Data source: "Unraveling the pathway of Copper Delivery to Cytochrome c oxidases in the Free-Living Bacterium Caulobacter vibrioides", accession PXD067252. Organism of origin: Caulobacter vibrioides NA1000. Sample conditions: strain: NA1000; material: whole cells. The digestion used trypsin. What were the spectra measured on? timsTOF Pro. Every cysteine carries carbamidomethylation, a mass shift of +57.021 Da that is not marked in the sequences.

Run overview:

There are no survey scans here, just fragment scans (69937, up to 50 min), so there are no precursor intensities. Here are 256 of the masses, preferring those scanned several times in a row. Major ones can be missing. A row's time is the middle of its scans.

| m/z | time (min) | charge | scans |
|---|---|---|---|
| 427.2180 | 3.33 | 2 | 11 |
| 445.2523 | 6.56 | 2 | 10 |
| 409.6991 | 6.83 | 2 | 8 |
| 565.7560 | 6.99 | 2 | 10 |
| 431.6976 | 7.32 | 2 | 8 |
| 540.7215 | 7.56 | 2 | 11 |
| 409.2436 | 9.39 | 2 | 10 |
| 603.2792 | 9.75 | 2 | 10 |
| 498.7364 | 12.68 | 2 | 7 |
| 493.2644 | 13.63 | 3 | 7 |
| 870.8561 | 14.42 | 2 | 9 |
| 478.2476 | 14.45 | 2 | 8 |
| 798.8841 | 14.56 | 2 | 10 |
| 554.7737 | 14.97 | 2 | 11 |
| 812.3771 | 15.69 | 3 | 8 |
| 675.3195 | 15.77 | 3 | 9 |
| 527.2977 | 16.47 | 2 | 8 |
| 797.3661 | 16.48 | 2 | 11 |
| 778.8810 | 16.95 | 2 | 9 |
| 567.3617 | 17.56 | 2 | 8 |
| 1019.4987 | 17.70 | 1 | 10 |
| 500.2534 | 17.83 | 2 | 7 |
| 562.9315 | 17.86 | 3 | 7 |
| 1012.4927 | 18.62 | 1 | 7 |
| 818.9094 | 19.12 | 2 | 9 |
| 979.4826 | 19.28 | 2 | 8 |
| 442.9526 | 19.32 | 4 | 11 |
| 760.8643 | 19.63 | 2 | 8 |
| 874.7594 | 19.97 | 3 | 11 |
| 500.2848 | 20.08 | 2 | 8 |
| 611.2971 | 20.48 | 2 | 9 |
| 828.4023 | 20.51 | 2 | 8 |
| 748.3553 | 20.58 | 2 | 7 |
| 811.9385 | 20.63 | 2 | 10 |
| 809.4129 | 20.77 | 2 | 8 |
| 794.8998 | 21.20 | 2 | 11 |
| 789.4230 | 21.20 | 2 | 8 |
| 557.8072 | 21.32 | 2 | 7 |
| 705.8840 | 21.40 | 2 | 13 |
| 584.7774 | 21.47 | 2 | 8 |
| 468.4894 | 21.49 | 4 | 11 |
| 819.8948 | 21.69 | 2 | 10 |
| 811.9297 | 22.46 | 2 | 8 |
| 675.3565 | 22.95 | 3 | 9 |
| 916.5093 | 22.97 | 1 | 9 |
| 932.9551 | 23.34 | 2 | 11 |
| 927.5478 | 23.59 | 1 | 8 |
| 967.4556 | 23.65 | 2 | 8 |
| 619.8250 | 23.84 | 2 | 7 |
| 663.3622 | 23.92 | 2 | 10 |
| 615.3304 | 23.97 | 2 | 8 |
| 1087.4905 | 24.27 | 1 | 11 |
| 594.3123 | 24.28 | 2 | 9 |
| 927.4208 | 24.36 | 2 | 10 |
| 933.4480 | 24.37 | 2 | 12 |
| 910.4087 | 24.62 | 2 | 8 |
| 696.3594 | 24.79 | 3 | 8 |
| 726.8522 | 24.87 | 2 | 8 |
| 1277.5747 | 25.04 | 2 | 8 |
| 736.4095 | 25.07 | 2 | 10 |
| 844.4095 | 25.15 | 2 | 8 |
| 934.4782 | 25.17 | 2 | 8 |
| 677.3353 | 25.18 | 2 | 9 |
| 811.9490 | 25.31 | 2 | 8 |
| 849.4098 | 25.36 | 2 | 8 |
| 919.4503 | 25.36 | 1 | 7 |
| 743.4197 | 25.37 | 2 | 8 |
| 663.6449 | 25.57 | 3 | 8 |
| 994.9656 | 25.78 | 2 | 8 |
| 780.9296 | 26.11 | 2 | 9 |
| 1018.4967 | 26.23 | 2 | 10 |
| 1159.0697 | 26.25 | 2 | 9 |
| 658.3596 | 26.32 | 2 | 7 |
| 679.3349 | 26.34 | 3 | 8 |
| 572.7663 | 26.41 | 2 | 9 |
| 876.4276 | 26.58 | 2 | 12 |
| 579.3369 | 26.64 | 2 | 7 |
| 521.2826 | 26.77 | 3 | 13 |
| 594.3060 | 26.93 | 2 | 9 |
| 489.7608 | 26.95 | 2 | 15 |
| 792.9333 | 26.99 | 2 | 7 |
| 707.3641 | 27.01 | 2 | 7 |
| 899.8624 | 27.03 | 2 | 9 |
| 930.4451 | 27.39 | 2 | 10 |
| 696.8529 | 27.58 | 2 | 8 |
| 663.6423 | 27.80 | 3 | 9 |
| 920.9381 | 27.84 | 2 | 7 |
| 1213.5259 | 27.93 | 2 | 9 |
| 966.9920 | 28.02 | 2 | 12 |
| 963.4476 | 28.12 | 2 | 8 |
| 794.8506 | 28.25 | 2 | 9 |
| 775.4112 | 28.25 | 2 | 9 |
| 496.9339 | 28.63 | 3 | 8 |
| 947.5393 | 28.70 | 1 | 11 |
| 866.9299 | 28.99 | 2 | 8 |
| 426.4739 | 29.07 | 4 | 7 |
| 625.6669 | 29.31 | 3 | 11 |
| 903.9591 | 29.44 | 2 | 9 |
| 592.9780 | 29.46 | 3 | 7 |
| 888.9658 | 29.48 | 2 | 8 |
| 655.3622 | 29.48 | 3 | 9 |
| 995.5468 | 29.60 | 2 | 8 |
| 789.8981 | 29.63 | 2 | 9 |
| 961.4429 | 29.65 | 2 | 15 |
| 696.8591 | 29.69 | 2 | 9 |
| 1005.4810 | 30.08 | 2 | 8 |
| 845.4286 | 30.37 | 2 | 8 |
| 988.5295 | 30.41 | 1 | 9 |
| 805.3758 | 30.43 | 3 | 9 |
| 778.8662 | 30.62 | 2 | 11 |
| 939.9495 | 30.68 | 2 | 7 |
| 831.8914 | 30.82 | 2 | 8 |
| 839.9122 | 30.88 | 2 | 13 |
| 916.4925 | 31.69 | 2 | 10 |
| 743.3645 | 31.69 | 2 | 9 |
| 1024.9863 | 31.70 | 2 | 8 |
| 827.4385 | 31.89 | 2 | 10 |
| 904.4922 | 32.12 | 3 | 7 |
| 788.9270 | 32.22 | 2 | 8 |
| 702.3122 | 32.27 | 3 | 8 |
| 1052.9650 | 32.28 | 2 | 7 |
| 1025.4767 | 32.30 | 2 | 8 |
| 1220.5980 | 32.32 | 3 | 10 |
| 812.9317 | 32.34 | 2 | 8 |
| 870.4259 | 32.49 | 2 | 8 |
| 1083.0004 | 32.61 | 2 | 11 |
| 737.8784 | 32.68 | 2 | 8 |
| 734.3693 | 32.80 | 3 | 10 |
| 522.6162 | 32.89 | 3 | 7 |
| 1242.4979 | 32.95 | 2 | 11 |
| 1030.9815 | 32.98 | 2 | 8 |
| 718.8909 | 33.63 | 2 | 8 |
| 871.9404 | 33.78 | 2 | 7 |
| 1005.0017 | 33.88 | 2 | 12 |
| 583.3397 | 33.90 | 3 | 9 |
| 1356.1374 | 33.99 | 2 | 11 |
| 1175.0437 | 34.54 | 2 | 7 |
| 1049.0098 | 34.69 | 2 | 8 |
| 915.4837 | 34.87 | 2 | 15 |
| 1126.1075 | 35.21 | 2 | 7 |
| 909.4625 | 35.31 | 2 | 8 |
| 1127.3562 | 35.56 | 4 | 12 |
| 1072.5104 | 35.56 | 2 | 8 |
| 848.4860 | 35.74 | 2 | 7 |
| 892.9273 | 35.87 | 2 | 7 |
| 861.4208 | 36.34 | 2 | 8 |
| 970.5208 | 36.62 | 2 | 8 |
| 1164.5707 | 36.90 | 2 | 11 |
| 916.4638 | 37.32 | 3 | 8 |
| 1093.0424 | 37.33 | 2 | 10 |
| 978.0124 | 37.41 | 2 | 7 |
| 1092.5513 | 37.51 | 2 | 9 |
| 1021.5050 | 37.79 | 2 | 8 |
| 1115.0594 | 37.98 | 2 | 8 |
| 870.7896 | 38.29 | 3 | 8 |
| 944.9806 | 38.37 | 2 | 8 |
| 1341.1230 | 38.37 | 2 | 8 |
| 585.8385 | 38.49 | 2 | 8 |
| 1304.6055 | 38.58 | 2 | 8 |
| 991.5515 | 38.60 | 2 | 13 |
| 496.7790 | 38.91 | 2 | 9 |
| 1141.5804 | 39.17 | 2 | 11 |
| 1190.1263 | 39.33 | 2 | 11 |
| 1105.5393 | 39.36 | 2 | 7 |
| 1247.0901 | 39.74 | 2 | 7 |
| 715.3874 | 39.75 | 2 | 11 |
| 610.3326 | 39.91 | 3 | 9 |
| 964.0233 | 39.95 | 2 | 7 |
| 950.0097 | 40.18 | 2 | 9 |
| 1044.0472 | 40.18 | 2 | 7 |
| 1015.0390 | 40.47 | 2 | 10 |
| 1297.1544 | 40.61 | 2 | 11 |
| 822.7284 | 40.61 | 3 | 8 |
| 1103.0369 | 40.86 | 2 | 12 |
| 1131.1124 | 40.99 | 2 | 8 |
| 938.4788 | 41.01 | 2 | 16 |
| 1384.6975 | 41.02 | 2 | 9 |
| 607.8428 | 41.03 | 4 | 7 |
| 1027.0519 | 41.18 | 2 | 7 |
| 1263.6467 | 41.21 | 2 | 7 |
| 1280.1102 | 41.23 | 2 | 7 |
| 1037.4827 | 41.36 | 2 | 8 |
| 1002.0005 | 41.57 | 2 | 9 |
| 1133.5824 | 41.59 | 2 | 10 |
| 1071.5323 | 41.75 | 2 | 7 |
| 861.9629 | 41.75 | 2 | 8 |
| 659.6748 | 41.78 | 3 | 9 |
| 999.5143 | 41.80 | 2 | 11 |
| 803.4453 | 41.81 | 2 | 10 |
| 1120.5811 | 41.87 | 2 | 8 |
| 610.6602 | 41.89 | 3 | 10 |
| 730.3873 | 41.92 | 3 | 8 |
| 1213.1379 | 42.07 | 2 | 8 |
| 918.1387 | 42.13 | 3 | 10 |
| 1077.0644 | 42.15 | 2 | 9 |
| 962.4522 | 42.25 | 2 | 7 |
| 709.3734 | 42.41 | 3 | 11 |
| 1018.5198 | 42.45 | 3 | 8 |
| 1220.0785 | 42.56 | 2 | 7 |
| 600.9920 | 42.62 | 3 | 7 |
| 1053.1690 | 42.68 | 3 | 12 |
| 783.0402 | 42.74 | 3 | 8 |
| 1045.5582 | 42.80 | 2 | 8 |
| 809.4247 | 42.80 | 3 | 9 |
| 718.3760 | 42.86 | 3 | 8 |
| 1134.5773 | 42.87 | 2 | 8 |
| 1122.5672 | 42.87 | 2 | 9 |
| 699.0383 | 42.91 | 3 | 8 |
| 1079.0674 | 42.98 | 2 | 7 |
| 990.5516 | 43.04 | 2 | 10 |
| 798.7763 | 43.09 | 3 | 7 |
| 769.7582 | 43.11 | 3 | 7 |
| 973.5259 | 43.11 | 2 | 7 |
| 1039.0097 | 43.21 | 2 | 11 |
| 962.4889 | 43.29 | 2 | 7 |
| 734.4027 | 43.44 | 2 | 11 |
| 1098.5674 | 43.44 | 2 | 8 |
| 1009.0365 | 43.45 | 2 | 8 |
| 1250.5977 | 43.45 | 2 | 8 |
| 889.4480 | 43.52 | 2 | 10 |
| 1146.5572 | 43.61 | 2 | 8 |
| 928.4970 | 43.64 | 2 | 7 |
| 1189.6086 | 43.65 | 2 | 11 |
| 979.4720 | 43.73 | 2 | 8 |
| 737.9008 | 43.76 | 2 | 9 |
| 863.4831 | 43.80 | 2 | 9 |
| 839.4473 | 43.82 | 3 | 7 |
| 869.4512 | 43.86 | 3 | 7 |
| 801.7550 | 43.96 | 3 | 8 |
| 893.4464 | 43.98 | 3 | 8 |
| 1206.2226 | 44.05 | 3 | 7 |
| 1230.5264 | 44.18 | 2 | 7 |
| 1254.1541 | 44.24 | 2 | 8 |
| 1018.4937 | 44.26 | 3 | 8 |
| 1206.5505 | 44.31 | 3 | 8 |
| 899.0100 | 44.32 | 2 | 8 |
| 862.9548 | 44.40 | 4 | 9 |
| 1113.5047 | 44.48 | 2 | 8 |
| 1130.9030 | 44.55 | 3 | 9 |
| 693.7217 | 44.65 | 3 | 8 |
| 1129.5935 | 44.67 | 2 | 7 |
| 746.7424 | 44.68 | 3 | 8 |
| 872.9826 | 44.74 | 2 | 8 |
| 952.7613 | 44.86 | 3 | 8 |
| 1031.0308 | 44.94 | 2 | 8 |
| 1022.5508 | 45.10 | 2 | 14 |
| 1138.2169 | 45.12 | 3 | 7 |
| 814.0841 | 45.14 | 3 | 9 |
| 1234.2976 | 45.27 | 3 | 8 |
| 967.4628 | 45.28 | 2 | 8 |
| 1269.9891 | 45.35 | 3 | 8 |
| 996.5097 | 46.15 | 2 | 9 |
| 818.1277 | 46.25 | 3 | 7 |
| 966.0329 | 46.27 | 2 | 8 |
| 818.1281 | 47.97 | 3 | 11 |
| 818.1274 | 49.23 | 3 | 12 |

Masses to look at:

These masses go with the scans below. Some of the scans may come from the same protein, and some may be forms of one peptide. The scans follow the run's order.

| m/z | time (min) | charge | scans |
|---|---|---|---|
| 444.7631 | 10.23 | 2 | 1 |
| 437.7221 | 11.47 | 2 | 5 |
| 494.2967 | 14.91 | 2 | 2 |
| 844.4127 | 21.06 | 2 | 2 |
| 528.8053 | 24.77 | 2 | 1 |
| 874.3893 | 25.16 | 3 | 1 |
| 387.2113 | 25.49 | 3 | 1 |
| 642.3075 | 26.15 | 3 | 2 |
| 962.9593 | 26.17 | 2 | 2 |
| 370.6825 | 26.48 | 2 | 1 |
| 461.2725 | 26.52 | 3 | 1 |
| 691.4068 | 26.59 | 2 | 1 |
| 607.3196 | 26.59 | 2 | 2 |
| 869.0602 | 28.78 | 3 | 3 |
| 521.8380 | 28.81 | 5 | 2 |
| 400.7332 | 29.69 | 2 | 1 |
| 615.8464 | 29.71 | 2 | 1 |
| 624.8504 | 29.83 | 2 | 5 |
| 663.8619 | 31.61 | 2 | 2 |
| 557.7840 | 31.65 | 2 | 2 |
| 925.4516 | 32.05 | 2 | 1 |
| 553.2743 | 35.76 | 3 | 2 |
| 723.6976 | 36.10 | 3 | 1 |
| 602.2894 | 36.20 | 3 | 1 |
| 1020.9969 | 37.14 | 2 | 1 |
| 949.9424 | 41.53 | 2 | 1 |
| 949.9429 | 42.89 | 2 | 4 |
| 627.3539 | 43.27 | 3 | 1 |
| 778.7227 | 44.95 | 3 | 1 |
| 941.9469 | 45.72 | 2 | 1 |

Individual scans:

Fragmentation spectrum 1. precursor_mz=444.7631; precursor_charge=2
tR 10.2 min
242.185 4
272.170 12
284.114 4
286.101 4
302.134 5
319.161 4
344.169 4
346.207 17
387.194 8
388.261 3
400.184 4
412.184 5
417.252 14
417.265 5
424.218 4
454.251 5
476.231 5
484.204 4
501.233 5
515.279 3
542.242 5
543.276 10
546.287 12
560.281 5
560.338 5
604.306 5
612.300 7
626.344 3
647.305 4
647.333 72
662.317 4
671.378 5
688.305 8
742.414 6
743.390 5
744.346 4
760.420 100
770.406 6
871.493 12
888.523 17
Possible sequences:
- KLTEAQAK | firm, 99%
From: Nucleoside diphosphate kinase (ndk, B8GW43)
Peak labels: 242.185 b2; 302.134 internal TEA; 346.207 y3; 400.184 internal EAQA; 417.252 y4; 546.287 y5; 647.333 y6; 671.378 b6; 742.414 b7; 743.390 y7-NH3; 760.420 y7

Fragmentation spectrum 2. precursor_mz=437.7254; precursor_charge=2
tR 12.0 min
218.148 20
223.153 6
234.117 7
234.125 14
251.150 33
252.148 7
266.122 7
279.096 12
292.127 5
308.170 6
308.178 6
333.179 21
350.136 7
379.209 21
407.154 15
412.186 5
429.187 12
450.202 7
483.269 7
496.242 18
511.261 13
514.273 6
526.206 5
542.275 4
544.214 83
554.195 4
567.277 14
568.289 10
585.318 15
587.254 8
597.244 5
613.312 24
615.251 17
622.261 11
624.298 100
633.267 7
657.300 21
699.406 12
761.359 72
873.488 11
Possible sequences:
- IHGAYDAK | firm, 99%
From: Homogentisate 1,2-dioxygenase (hmgA, B8H072)
Peak labels: 218.148 y2; 223.153 a2; 251.150 b2; 279.096 internal YD; 308.170 b3; 333.179 y3; 350.136 internal AYD; 379.209 b4; 407.154 internal GAYD; 429.187 internal HGAY; 496.242 y4; 542.275 b5; 567.277 y5; 624.298 y6; 657.300 b6; 761.359 y7

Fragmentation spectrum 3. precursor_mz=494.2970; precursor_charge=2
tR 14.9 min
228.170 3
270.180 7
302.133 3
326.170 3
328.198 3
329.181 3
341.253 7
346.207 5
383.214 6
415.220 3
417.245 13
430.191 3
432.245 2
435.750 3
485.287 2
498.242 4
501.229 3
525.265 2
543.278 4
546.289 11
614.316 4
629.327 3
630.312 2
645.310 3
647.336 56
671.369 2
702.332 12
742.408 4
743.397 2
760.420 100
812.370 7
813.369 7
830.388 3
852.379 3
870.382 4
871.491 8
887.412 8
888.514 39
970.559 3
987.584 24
Compared with scan 1, the neutral mass is about 99.07 Da heavier. Recurring here: scan 1's y3, y4, y5, y6 and y7. Shifted by that mass: scan 1's b2 to 341.253 (b3 here).
Possible sequences:
- VKLTEAQAK | firm, 99%
From: Nucleoside diphosphate kinase (ndk, B8GW43)
Peak labels: 228.170 b2; 302.133 internal TEA; 328.198 y3-H2O; 329.181 y3-NH3; 341.253 b3; 346.207 y3; 415.220 internal LTEA; 417.245 y4; 430.191 internal TEAQ; 435.750 y8-H2O++; 485.287 prec-H2O++; 546.289 y5; 629.327 y6-H2O; 630.312 y6-NH3; 647.336 y6; 742.408 y7-H2O; 743.397 y7-NH3; 760.420 y7; 871.491 y8-NH3; 888.514 y8; 987.584 prec
Likely also present: VGQGFDAHR (2+, m/z 493.74): 383.214 y3; 498.242 y4; 645.310 y5; 702.332 y6; 812.370 b8; 830.388 y7; 887.412 y8

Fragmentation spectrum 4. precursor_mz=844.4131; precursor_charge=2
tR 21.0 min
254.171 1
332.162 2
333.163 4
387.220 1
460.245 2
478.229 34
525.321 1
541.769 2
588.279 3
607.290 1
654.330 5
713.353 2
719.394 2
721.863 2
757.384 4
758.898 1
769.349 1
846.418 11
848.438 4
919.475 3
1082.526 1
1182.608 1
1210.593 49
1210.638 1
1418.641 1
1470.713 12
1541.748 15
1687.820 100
Possible sequences:
- LRPSAGHEAYQPYAQ | firm, 99%
From: Homogentisate 1,2-dioxygenase (hmgA, B8H072)
Peak labels: 332.162 internal PYA; 460.245 b9++; 478.229 y4; 525.321 b5; 541.769 b10++; 654.330 b12++; 719.394 b7; 769.349 y6; 848.438 b8; 919.475 b9; 1082.526 b10; 1182.608 a11; 1210.593 b11; 1418.641 y13; 1470.713 b13; 1541.748 b14; 1687.820 prec

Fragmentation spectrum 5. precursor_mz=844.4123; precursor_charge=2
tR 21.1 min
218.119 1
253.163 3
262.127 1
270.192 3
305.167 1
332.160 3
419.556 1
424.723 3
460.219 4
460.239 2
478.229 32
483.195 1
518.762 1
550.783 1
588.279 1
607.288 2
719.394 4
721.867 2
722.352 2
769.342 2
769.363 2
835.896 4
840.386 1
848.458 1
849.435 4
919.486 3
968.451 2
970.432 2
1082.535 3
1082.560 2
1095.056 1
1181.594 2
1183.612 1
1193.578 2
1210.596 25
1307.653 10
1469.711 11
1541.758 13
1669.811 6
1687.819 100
The same precursor as scan 4 and at about the same time. Shared peaks include that scan's b7, b9, b9++, b10, b11, b14, y4 and y6.
Possible sequences:
- LRPSAGHEAYQPYAQ | firm, 99%
From: Homogentisate 1,2-dioxygenase (hmgA, B8H072)
Peak labels: 253.163 b2-NH3; 270.192 b2; 332.160 internal PYA; 424.723 b8++; 460.219 y4-H2O; 460.239 b9++; 478.229 y4; 719.394 b7; 769.342 y6; 835.896 prec-NH3++; 840.386 y7; 919.486 b9; 1082.535 b10; 1193.578 b11-NH3; 1210.596 b11; 1307.653 b12; 1541.758 b14; 1687.819 prec

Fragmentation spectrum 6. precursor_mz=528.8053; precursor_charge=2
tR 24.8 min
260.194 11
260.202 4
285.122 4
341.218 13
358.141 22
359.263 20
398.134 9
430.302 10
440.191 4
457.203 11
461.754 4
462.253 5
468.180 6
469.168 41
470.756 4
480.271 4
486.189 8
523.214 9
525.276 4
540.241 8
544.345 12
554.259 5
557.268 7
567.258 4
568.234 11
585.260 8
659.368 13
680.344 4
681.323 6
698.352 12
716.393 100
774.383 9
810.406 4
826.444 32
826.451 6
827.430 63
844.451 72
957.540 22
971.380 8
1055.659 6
Possible sequences:
- VLQGDNAVLK | firm, 99%
From: Nucleoside diphosphate kinase (ndk, B8GW43)
Peak labels: 260.194 y2; 341.218 b3; 359.263 y3; 430.302 y4; 470.756 y9-NH3++; 544.345 y5; 659.368 y6; 680.344 b7-H2O; 681.323 b7-NH3; 698.352 b7; 716.393 y7; 826.444 y8-H2O; 827.430 y8-NH3; 844.451 y8; 957.540 y9

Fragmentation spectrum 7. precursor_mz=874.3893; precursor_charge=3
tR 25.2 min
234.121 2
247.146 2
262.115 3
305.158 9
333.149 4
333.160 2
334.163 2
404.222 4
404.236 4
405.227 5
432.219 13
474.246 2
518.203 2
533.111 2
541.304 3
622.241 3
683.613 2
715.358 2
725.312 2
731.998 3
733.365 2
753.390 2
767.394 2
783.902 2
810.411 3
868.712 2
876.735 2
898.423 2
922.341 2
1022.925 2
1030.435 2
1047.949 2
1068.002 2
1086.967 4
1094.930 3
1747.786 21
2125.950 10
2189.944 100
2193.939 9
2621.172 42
Possible sequences:
- AGGFVPGGASLHNCM(ox)SDHGPDVASHK | tentative, 60%
From: Homogentisate 1,2-dioxygenase (hmgA, B8H072), if the peptide is right
Peak labels: 247.146 internal FV; 305.158 a4; 333.160 b4; 432.219 b5; 474.246 y9++; 541.304 y5; 753.390 y7; 810.411 y8; 868.712 prec-NH3+++; 1086.967 y21-NH3++; 2125.950 y21-CH4SO; 2189.944 y21; 2621.172 prec

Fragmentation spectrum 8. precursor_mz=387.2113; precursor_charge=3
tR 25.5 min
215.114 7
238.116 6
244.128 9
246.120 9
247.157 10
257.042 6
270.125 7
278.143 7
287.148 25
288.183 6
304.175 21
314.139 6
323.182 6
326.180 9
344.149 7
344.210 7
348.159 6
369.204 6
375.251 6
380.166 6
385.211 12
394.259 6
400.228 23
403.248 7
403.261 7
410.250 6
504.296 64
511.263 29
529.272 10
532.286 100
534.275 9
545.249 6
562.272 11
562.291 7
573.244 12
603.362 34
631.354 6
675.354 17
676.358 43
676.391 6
Possible sequences:
- FRVEVEGPAR | firm, 99%
From: Homogentisate 1,2-dioxygenase (hmgA, B8H072)
Peak labels: 287.148 b2-NH3; 304.175 b2; 326.180 y3-NH3; 375.251 a3; 400.228 y4; 403.248 b3; 511.263 y5-H2O; 529.272 y5; 532.286 b4; 603.362 a5; 631.354 b5

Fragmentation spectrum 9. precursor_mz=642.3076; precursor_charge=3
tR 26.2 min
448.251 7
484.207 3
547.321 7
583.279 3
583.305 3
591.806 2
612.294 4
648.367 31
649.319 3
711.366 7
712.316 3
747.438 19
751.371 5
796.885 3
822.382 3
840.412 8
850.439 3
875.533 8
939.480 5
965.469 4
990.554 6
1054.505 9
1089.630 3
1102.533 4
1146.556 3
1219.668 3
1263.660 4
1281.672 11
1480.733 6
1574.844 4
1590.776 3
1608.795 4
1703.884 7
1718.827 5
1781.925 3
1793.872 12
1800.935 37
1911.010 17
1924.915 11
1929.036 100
Possible sequences:
- MGQQGAHIHDVTFDNVR | good, 90%
From: Acyl-CoA dehydrogenase, short-chain specific (CCNA_00436, A0A0H3C4N6)
Peak labels: 751.371 y6; 850.439 y7; 965.469 y8; 1102.533 y9; 1480.733 y13; 1590.776 y14-H2O; 1608.795 y14; 1718.827 y15-H2O; 1793.872 y16; 1924.915 prec

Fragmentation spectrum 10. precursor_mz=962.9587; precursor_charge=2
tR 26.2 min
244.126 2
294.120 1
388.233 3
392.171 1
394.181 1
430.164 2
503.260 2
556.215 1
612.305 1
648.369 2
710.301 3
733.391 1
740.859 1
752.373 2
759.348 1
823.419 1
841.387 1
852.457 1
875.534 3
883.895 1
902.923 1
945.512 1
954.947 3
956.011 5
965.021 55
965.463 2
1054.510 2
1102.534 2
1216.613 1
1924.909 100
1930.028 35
Possible sequences:
- MGQQGAHIHDVTFDNVR | good, 90%
From: Acyl-CoA dehydrogenase, short-chain specific (CCNA_00436, A0A0H3C4N6)
Peak labels: 388.233 y3; 503.260 y4; 556.215 b6-NH3; 710.301 b7; 740.859 y13++; 965.463 y8; 1102.534 y9; 1924.909 prec

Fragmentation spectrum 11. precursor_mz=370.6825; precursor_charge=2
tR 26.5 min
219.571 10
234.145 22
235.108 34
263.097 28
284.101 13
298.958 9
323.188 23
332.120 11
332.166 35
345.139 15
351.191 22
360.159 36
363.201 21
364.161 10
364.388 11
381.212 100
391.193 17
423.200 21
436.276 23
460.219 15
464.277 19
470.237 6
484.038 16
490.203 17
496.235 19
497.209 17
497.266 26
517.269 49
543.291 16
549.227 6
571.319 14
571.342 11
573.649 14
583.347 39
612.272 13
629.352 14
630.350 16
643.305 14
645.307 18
Possible sequences:
- GSASFGSK | speculative, 30%
Peak labels: 234.145 y2

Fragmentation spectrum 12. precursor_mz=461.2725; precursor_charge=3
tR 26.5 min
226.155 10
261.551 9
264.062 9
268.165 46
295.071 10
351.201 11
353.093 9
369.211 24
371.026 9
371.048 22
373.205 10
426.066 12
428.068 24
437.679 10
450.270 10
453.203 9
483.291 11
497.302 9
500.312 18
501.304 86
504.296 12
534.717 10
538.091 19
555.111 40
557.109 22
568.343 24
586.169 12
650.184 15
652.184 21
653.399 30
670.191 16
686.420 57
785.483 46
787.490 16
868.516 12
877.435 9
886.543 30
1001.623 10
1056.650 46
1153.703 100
Possible sequences:
- DLPGLTVGKPEKK | firm, 99%
From: Acyl-CoA dehydrogenase, short-chain specific (CCNA_00436, A0A0H3C4N6)
Peak labels: 226.155 internal KP; 268.165 internal LPG; 369.211 internal PGLT; 483.291 y4-H2O; 500.312 y9++; 501.304 y4; 568.343 y11-H2O++; 686.420 y6; 785.483 y7; 868.516 y8-H2O; 886.543 y8; 1056.650 y10; 1153.703 y11

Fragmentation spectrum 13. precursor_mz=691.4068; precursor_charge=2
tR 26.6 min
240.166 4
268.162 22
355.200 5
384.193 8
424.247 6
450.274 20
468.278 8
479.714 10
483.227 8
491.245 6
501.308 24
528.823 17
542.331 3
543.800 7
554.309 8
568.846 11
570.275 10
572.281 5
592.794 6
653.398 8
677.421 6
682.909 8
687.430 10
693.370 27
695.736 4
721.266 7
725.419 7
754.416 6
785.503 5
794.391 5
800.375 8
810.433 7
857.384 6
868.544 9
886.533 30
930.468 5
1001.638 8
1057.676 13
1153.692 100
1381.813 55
The same neutral mass as scan 12, at another charge and at about the same time. Shared peaks include scan 12's y4, y8 and y11.
Possible sequences:
- DLPGLTVGKPEKK | firm, 99%
From: Acyl-CoA dehydrogenase, short-chain specific (CCNA_00436, A0A0H3C4N6)
Peak labels: 355.200 internal KPE; 501.308 y4; 528.823 y10++; 554.309 b11++; 568.846 y11-NH3++; 785.503 y7; 886.533 y8; 1153.692 y11; 1381.813 prec

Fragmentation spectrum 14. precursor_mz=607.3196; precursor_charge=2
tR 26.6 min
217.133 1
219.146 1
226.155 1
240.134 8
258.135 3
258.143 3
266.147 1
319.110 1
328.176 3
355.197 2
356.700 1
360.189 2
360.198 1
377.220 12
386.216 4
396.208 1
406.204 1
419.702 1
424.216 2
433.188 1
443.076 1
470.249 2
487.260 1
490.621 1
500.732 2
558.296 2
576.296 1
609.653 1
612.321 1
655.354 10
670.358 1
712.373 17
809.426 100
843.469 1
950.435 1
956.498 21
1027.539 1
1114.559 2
Possible sequences:
- VSAFPGPATPNR | firm, 99%
From: Homogentisate 1,2-dioxygenase (hmgA, B8H072)
Peak labels: 240.134 b3-H2O; 258.143 b3; 328.176 y6++; 386.216 y3; 396.208 y8-H2O++; 424.216 internal PGPAT; 487.260 y4; 558.296 y5; 655.354 y6; 712.373 y7; 809.426 y8; 956.498 y9; 1027.539 y10; 1114.559 y11

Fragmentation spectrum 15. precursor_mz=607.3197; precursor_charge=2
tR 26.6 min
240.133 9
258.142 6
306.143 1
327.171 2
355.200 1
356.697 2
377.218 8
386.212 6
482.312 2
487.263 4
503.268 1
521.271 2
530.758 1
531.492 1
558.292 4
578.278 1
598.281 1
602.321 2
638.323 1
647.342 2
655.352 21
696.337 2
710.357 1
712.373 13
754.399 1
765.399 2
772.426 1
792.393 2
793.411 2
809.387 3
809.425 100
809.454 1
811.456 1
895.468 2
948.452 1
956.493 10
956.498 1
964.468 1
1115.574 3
The same precursor as scan 14 and at about the same time. Shared peaks include that scan's b3, y3, y4, y5, y6, y7, y8 and y9.
Possible sequences:
- VSAFPGPATPNR | firm, 99%
From: Homogentisate 1,2-dioxygenase (hmgA, B8H072)
Peak labels: 240.133 b3-H2O; 258.142 b3; 306.143 internal SAF; 386.212 y3; 487.263 y4; 521.271 internal PGPATP; 558.292 y5; 638.323 b7-H2O; 655.352 y6; 712.373 y7; 792.393 y8-NH3; 809.425 y8; 956.493 y9

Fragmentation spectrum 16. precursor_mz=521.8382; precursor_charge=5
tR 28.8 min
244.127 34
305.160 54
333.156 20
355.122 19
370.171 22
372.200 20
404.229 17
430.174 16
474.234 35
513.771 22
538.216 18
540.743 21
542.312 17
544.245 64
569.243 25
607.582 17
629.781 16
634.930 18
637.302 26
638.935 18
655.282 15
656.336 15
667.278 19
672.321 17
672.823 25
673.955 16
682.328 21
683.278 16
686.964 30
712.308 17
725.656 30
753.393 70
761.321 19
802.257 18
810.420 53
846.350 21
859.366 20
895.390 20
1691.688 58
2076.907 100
Possible sequences:
- AGGFVPGGASLHNCMSDHGPDVASHK | good, 90%
From: Homogentisate 1,2-dioxygenase (hmgA, B8H072)
Peak labels: 305.160 a4; 333.156 b4; 370.171 internal PGGAS; 474.234 y9++; 656.336 y6; 673.955 y19+++; 753.393 y7; 810.420 y8; 846.350 y15++; 1691.688 y15; 2076.907 y20

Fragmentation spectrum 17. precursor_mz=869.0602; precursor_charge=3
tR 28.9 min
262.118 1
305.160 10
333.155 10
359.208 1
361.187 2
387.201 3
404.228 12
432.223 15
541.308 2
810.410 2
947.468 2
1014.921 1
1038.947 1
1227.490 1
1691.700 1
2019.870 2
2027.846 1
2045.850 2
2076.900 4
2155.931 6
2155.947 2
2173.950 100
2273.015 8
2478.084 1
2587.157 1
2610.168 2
The same neutral mass as scan 16, in a different charge state and at about the same time. The peaks in common include scan 16's b4, y8, y15 and y20.
Possible sequences:
- AGGFVPGGASLHNCMSDHGPDVASHK | good, 90%
From: Homogentisate 1,2-dioxygenase (hmgA, B8H072)
Peak labels: 262.118 internal GGF; 305.160 a4; 333.155 b4; 361.187 internal GGFV; 404.228 a5; 432.223 b5; 541.308 y5; 810.410 y8; 947.468 y9; 1038.947 y20++; 1691.700 y15; 2019.870 y19; 2076.900 y20; 2155.947 y21-H2O; 2173.950 y21; 2273.015 y22

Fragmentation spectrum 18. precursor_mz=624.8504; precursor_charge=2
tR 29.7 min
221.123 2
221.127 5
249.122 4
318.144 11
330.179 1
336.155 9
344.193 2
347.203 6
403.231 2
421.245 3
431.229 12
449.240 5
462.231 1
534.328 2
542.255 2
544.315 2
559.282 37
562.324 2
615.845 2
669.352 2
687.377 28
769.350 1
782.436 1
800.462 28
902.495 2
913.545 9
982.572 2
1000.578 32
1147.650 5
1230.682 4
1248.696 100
Possible sequences:
- TFSIIKPDATR | firm, 99%
From: Nucleoside diphosphate kinase (ndk, B8GW43)
Peak labels: 221.127 a2; 249.122 b2; 318.144 b3-H2O; 330.179 y3-NH3; 336.155 b3; 344.193 y6++; 347.203 y3; 421.245 a4; 431.229 b4-H2O; 449.240 b4; 462.231 y4; 534.328 a5; 542.255 y5-NH3; 544.315 b5-H2O; 559.282 y5; 562.324 b5; 615.845 prec-H2O++; 687.377 y6; 800.462 y7; 902.495 b8; 913.545 y8; 982.572 y9-H2O; 1000.578 y9; 1147.650 y10; 1248.696 prec

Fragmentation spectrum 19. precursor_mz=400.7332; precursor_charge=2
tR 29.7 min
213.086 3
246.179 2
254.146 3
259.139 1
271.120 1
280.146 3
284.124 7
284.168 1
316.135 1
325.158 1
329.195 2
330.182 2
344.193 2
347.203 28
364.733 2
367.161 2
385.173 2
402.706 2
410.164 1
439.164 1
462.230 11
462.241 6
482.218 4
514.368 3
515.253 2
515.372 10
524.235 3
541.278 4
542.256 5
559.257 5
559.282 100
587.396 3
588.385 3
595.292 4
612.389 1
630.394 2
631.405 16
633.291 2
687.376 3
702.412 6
Compared with scan 18, the neutral mass is about 448.23 Da lighter. Recurring here: that scan's y3, y4, y5, y6 and y6++.
Possible sequences:
- IKPDATR | firm, 98%
From: Nucleoside diphosphate kinase (ndk, B8GW43)
Peak labels: 213.086 internal PD; 254.146 b5-H2O++; 259.139 y2-NH3; 280.146 y5++; 284.124 internal PDA; 329.195 y3-H2O; 344.193 y6++; 347.203 y3; 385.173 internal PDAT; 462.230 y4; 542.256 y5-NH3; 559.282 y5; 687.376 y6

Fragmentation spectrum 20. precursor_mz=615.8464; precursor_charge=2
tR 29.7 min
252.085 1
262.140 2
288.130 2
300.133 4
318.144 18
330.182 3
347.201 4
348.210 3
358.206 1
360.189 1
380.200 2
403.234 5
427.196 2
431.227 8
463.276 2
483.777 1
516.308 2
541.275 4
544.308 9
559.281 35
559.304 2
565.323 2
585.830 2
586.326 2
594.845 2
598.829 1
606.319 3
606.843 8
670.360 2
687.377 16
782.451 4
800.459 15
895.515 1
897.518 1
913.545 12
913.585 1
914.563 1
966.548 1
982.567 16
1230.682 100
Compared with scan 18, the neutral mass is about 18.01 Da lighter. The peaks in common include that scan's y3, y5, y6, y7 and y8. Shifted by that mass: that scan's b3 to 318.144, b4 to 431.227, b5 to 544.308, y9 to 982.567.
Possible sequences:
- TFS(-h2o)IIKPDATR | good, 90%
From: Nucleoside diphosphate kinase (ndk, B8GW43)
Peak labels: 300.133 b3-H2O; 318.144 b3; 330.182 internal FS(-h2o)I; 347.201 y3; 403.234 a4; 431.227 b4; 541.275 y5-H2O; 544.308 b5; 559.281 y5; 565.323 y10++; 606.843 prec-H2O++; 687.377 y6; 782.451 y7-H2O; 800.459 y7; 913.545 y8; 982.567 y9; 1230.682 prec

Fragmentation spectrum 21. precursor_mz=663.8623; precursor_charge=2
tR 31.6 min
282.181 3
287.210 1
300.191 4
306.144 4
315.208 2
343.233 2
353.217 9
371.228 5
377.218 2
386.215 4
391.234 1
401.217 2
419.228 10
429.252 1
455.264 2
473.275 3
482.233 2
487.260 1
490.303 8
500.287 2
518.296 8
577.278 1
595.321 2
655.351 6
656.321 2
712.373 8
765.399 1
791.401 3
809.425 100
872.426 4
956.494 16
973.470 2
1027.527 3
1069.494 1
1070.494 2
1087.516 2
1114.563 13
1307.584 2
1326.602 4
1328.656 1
Relative to scan 15, this peptide measures about 113.09 Da heavier. Shared peaks include scan 15's y3, y4, y6, y7, y8 and y9. Shifted by that mass: that scan's b3 to 371.228 (b4 here).
Possible sequences:
- LVSAFPGPATPNR | firm, 99%
From: Homogentisate 1,2-dioxygenase (hmgA, B8H072)
Peak labels: 282.181 b3-H2O; 300.191 b3; 306.144 internal SAF; 343.233 a4; 353.217 b4-H2O; 371.228 b4; 386.215 y3; 487.260 y4; 490.303 a5; 500.287 b5-H2O; 518.296 b5; 655.351 y6; 712.373 y7; 809.425 y8; 956.494 y9; 1027.527 y10; 1114.563 y11
Likely also present: AGLNTGGYLSGYR (2+, m/z 664.83): 482.233 y4; 595.321 y5; 872.426 y8; 973.470 y9; 1087.516 y10

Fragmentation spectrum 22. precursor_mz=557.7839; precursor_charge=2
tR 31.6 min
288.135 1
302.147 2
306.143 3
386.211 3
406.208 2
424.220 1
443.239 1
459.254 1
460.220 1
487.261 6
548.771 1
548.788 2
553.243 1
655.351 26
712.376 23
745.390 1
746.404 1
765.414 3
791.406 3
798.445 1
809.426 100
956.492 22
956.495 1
Relative to scan 14, this peptide measures about 99.07 Da lighter. The peaks in common include scan 14's y3, y4, y6, y7, y8 and y9.
Possible sequences:
- SAFPGPATPNR | firm, 99%
From: Homogentisate 1,2-dioxygenase (hmgA, B8H072)
Peak labels: 288.135 b3-H2O; 302.147 internal FPG; 306.143 b3; 386.211 y3; 424.220 internal PGPAT; 460.220 b5; 487.261 y4; 548.788 prec-H2O++; 655.351 y6; 712.376 y7; 791.406 y8-H2O; 809.426 y8; 956.495 y9

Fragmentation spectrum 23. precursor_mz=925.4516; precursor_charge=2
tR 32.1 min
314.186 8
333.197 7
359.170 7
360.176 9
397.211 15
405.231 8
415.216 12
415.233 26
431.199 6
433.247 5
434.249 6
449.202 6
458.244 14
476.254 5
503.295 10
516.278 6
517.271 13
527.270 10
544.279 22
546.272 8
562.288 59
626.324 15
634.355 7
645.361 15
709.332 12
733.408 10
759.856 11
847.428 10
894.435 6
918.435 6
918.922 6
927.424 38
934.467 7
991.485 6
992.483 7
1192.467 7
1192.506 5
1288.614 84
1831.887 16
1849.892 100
Possible sequences:
- FALTEPEAGSDSAAVQTR | good, 90%
From: Acyl-CoA dehydrogenase, short-chain specific (CCNA_00436, A0A0H3C4N6)
Peak labels: 314.186 b3-H2O; 415.216 internal ALTE; 415.233 b4-H2O; 433.247 b4; 503.295 y4; 544.279 b5-H2O; 562.288 b5; 709.332 y14++; 759.856 y15++; 847.428 y8; 934.467 y9; 991.485 y10; 992.483 y10 iso1; 1288.614 y13; 1849.892 prec

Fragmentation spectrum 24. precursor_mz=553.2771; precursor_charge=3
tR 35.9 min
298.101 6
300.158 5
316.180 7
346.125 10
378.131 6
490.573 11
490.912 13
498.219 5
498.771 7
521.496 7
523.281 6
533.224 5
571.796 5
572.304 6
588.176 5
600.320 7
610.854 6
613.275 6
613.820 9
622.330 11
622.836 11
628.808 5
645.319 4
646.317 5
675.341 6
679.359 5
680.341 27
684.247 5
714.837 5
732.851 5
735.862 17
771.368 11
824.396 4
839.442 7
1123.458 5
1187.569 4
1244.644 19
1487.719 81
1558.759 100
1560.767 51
Possible sequences:
- VAEDTFRPPWFHR | good, 95%
From: Homogentisate 1,2-dioxygenase (hmgA, B8H072)
Peak labels: 300.158 b3; 346.125 internal EDT; 498.219 b5-H2O; 571.796 y8++; 613.820 y9-NH3++; 622.330 y9++; 622.836 y9++ iso1; 645.319 y4; 735.862 y11-NH3++; 771.368 y12-NH3++; 839.442 y6; 1487.719 y11; 1558.759 y12

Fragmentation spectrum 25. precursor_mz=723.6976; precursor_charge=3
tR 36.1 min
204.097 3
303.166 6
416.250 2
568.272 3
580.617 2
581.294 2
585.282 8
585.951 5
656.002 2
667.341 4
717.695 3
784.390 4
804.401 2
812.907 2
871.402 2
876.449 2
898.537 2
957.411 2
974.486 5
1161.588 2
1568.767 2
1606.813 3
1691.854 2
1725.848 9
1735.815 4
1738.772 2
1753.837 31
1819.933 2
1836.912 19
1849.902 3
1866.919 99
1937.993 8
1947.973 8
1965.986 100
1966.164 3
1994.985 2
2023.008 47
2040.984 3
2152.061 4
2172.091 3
Possible sequences:
- KFYEVHAERPFYGELVGQ | firm, 99%
From: Nucleoside diphosphate kinase (ndk, B8GW43)
Peak labels: 204.097 y2; 303.166 y3; 416.250 y4; 568.272 b4; 585.282 y6-NH3; 667.341 b5; 717.695 prec-H2O+++; 784.390 b12++; 804.401 b6; 812.907 b13++; 974.486 b16-H2O++; 1725.848 a14; 1735.815 b14-H2O; 1753.837 b14; 1849.902 b15-NH3; 1866.919 b15; 1937.993 a16; 1947.973 b16-H2O; 1965.986 b16; 2023.008 b17; 2040.984 y17

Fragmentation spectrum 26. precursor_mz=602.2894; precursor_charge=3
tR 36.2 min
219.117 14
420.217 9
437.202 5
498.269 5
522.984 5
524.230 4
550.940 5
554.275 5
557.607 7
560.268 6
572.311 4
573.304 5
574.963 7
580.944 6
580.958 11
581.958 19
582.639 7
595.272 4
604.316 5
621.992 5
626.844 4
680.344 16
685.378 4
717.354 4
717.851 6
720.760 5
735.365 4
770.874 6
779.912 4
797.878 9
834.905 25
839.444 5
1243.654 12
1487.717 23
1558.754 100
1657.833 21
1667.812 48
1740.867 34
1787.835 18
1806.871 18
Possible sequences:
- M(ox)VAEDTFRPPWFHR | tentative, 40%
From: Homogentisate 1,2-dioxygenase (hmgA, B8H072), if the peptide is right
Peak labels: 219.117 a2; 420.217 y6++; 498.269 y7++; 580.958 prec-CH4SO+++; 735.365 y11-H2O++; 770.874 y12-H2O++; 839.444 y6; 1243.654 y9; 1487.717 y11; 1558.754 y12; 1657.833 y13

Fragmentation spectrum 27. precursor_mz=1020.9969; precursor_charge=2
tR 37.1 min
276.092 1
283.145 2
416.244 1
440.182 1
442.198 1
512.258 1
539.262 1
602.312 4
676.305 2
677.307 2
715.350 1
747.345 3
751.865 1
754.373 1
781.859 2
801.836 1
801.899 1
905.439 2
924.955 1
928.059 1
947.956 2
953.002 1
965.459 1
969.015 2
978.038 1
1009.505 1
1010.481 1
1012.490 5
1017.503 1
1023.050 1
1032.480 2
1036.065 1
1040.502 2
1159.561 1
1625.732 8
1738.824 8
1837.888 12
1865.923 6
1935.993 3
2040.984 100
Compared with scan 25, this peptide measures about 128.09 Da lighter. The peaks in common include scan 25's y4. Shifted by that mass: that scan's b4 to 440.182 (b3 here), b6 to 676.305 (b5 here), b14 to 1625.732 (b13 here), b15 to 1738.824 (b14 here), b16 to 1837.888 (b15 here).
Possible sequences:
- FYEVHAERPFYGELVGQ | firm, 99%
From: Nucleoside diphosphate kinase (ndk, B8GW43)
Peak labels: 283.145 a2; 416.244 y4; 440.182 b3; 602.312 y6; 676.305 b5; 747.345 b6; 751.865 y13++; 947.956 b16++; 1009.505 y9; 1012.490 prec-NH3++; 1032.480 b8; 1625.732 b13; 1738.824 b14; 1837.888 b15; 2040.984 prec

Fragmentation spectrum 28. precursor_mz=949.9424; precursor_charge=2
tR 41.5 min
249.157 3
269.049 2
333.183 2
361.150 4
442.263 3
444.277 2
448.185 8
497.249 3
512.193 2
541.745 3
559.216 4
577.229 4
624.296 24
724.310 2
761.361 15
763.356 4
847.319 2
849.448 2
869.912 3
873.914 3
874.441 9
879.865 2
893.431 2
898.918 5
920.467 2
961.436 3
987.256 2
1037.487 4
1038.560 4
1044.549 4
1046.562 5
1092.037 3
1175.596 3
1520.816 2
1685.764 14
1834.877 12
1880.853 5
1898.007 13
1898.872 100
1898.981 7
Relative to scan 2, this peptide measures about 1024.43 Da heavier. Shared peaks include that scan's y3, y6 and y7.
Possible sequences:
- NVM(ox)SEFMGLIHGAYDAK | firm, 99%
From: Homogentisate 1,2-dioxygenase (hmgA, B8H072)
Peak labels: 333.183 y3; 361.150 b3; 448.185 b4; 559.216 b5-H2O; 577.229 b5; 624.296 y6; 724.310 b6; 761.361 y7; 874.441 y8; 1044.549 y10; 1175.596 y11; 1685.764 y15; 1898.872 prec

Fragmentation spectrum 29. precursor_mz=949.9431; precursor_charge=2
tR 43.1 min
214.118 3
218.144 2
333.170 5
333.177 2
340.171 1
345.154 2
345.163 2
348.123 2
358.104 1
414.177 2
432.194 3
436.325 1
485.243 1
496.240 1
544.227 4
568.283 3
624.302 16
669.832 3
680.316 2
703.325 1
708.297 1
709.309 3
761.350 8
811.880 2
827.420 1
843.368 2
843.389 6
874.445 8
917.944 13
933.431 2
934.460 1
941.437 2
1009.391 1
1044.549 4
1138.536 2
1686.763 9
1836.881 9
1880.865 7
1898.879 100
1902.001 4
The same precursor as scan 28, but 2 min later. A modification may sit on another residue here, which would move the fragments between the two sites. Shared peaks include scan 28's y3, y6, y7, y8 and y10.
Possible sequences:
- NVMSEFM(ox)GLIHGAYDAK | firm, 99%
From: Homogentisate 1,2-dioxygenase (hmgA, B8H072)
Peak labels: 214.118 b2; 333.177 y3; 345.163 b3; 348.123 internal MSE; 414.177 b4-H2O; 432.194 b4; 496.240 y4; 624.302 y6; 669.832 y12++; 708.297 b6; 761.350 y7; 843.389 y15++; 874.445 y8; 917.944 prec-CH4SO++; 941.437 prec-NH3++; 1044.549 y10; 1138.536 b10; 1898.879 prec

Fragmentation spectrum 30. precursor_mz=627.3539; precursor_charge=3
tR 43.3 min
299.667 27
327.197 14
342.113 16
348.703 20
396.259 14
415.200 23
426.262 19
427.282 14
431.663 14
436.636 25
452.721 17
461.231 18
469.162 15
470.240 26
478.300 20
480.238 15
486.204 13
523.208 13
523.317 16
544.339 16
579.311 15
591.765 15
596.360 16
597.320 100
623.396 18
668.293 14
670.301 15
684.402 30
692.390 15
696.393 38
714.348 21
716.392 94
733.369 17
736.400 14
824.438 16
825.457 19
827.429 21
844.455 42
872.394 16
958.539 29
Relative to scan 6, the neutral mass is about 823.44 Da heavier. The peaks in common include scan 6's y5, y7 and y8.
Possible sequences:
- TAEPVVVQVLQGDNAVLK | good, 90%
From: Nucleoside diphosphate kinase (ndk, B8GW43)
Peak labels: 480.238 b5-H2O; 544.339 y5; 579.311 b6-H2O; 597.320 b6; 696.393 b7; 716.392 y7; 824.438 b8; 827.429 y8-NH3; 844.455 y8

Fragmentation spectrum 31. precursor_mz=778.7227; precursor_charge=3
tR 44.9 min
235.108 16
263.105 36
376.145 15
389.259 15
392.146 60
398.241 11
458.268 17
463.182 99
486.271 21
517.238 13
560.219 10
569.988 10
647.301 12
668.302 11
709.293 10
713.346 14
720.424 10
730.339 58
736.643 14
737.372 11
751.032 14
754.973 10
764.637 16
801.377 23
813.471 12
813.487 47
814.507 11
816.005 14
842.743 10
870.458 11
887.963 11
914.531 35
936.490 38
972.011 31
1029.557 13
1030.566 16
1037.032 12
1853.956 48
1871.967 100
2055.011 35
Possible sequences:
- DFEAPVAAFEDIDTPTQVIQK | good, 90%
From: Homogentisate 1,2-dioxygenase (hmgA, B8H072)
Peak labels: 235.108 a2; 263.105 b2; 392.146 b3; 398.241 y7-H2O++; 463.182 b4; 486.271 internal PVAAF; 730.339 b7; 801.377 b8; 813.487 y7; 887.963 y16++; 914.531 y8; 936.490 y17++; 972.011 y18++; 1029.557 y9; 1030.566 y9 iso1; 1853.956 y17-H2O; 1871.967 y17; 2055.011 y19-NH3

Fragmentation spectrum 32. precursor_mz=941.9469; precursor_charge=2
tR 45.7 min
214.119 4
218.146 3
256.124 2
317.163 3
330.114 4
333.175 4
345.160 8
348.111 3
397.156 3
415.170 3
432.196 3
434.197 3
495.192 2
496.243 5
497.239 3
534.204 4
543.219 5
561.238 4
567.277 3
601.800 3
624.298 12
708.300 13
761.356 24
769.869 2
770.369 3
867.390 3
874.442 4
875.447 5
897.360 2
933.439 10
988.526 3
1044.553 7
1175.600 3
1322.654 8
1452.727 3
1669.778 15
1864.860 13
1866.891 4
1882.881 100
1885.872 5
Compared with scan 28, the neutral mass is about 15.99 Da lighter. Recurring here: that scan's y3, y6, y7, y8, y10 and y11. Shifted by that mass: scan 28's b3 to 345.160, b4 to 432.196, b5 to 561.238, y15 to 1669.778.
Possible sequences:
- NVMSEFMGLIHGAYDAK | firm, 99%
From: Homogentisate 1,2-dioxygenase (hmgA, B8H072)
Peak labels: 214.119 b2; 317.163 a3; 333.175 y3; 345.160 b3; 415.170 b4-NH3; 432.196 b4; 495.192 internal MSEF; 496.243 y4; 543.219 b5-H2O; 561.238 b5; 567.277 y5; 624.298 y6; 708.300 b6; 761.356 y7; 769.869 y14++; 770.369 y14++ iso1; 874.442 y8; 933.439 prec-NH3++; 1044.553 y10; 1175.600 y11; 1322.654 y12; 1669.778 y15; 1882.881 prec

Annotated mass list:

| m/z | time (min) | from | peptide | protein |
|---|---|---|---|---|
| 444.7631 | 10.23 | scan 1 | KLTEAQAK | ndk |
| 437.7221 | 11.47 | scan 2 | IHGAYDAK | hmgA |
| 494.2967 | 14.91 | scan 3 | VKLTEAQAK | ndk |
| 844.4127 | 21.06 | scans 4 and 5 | LRPSAGHEAYQPYAQ | hmgA |
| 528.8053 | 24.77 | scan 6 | VLQGDNAVLK | ndk |
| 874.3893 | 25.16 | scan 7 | AGGFVPGGASLHNCM(ox)SDHGPDVASHK (uncertain) | hmgA, if the peptide is right |
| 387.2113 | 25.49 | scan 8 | FRVEVEGPAR | hmgA |
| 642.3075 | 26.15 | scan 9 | MGQQGAHIHDVTFDNVR | Acyl-CoA dehydrogenase, short-chain specific (A0A0H3C4N6) |
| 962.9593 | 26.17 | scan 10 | MGQQGAHIHDVTFDNVR | Acyl-CoA dehydrogenase, short-chain specific (A0A0H3C4N6) |
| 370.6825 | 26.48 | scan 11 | GSASFGSK (only a guess) | - |
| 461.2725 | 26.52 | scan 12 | DLPGLTVGKPEKK | Acyl-CoA dehydrogenase, short-chain specific (A0A0H3C4N6) |
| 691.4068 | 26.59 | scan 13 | DLPGLTVGKPEKK | Acyl-CoA dehydrogenase, short-chain specific (A0A0H3C4N6) |
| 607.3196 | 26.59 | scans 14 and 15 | VSAFPGPATPNR | hmgA |
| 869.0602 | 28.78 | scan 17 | AGGFVPGGASLHNCMSDHGPDVASHK | hmgA |
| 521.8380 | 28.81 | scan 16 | AGGFVPGGASLHNCMSDHGPDVASHK | hmgA |
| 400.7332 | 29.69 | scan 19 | IKPDATR | ndk |
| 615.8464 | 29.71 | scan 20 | TFS(-h2o)IIKPDATR | ndk |
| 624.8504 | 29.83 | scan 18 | TFSIIKPDATR | ndk |
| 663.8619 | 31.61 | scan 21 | LVSAFPGPATPNR | hmgA |
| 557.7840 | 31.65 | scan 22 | SAFPGPATPNR | hmgA |
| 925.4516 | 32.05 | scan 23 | FALTEPEAGSDSAAVQTR | Acyl-CoA dehydrogenase, short-chain specific (A0A0H3C4N6) |
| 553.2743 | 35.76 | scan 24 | VAEDTFRPPWFHR | hmgA |
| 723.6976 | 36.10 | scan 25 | KFYEVHAERPFYGELVGQ | ndk |
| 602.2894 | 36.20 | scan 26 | M(ox)VAEDTFRPPWFHR (only a guess) | hmgA, if the peptide is right |
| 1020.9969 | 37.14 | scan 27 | FYEVHAERPFYGELVGQ | ndk |
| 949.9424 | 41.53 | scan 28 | NVM(ox)SEFMGLIHGAYDAK | hmgA |
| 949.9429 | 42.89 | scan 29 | NVMSEFM(ox)GLIHGAYDAK | hmgA |
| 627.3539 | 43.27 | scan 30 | TAEPVVVQVLQGDNAVLK | ndk |
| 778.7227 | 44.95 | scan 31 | DFEAPVAAFEDIDTPTQVIQK | hmgA |
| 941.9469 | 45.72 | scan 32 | NVMSEFMGLIHGAYDAK | hmgA |

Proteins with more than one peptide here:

- Scans 1, 3, 6, 18, 19, 20, 25, 27 and 30: 8 peptides of Nucleoside diphosphate kinase (ndk, B8GW43). These scans cover residues 5-15, 39-65 and 67-84 of its 139 residues.
- Scans 2, 4, 5, 8, 14, 15, 16, 17, 21, 22, 24, 28, 29, 31 and 32: 10 peptides of Homogentisate 1,2-dioxygenase (hmgA, B8H072). These scans cover residues 61-75, 78-90, 181-190, 219-239 and 315-370 of its 425 residues. Scans 7 and 26 may belong here too.
- Scans 9, 10, 12, 13 and 23: 3 peptides of Acyl-CoA dehydrogenase, short-chain specific (CCNA_00436, A0A0H3C4N6). These scans cover residues 122-139 and 189-218 of its 382 residues.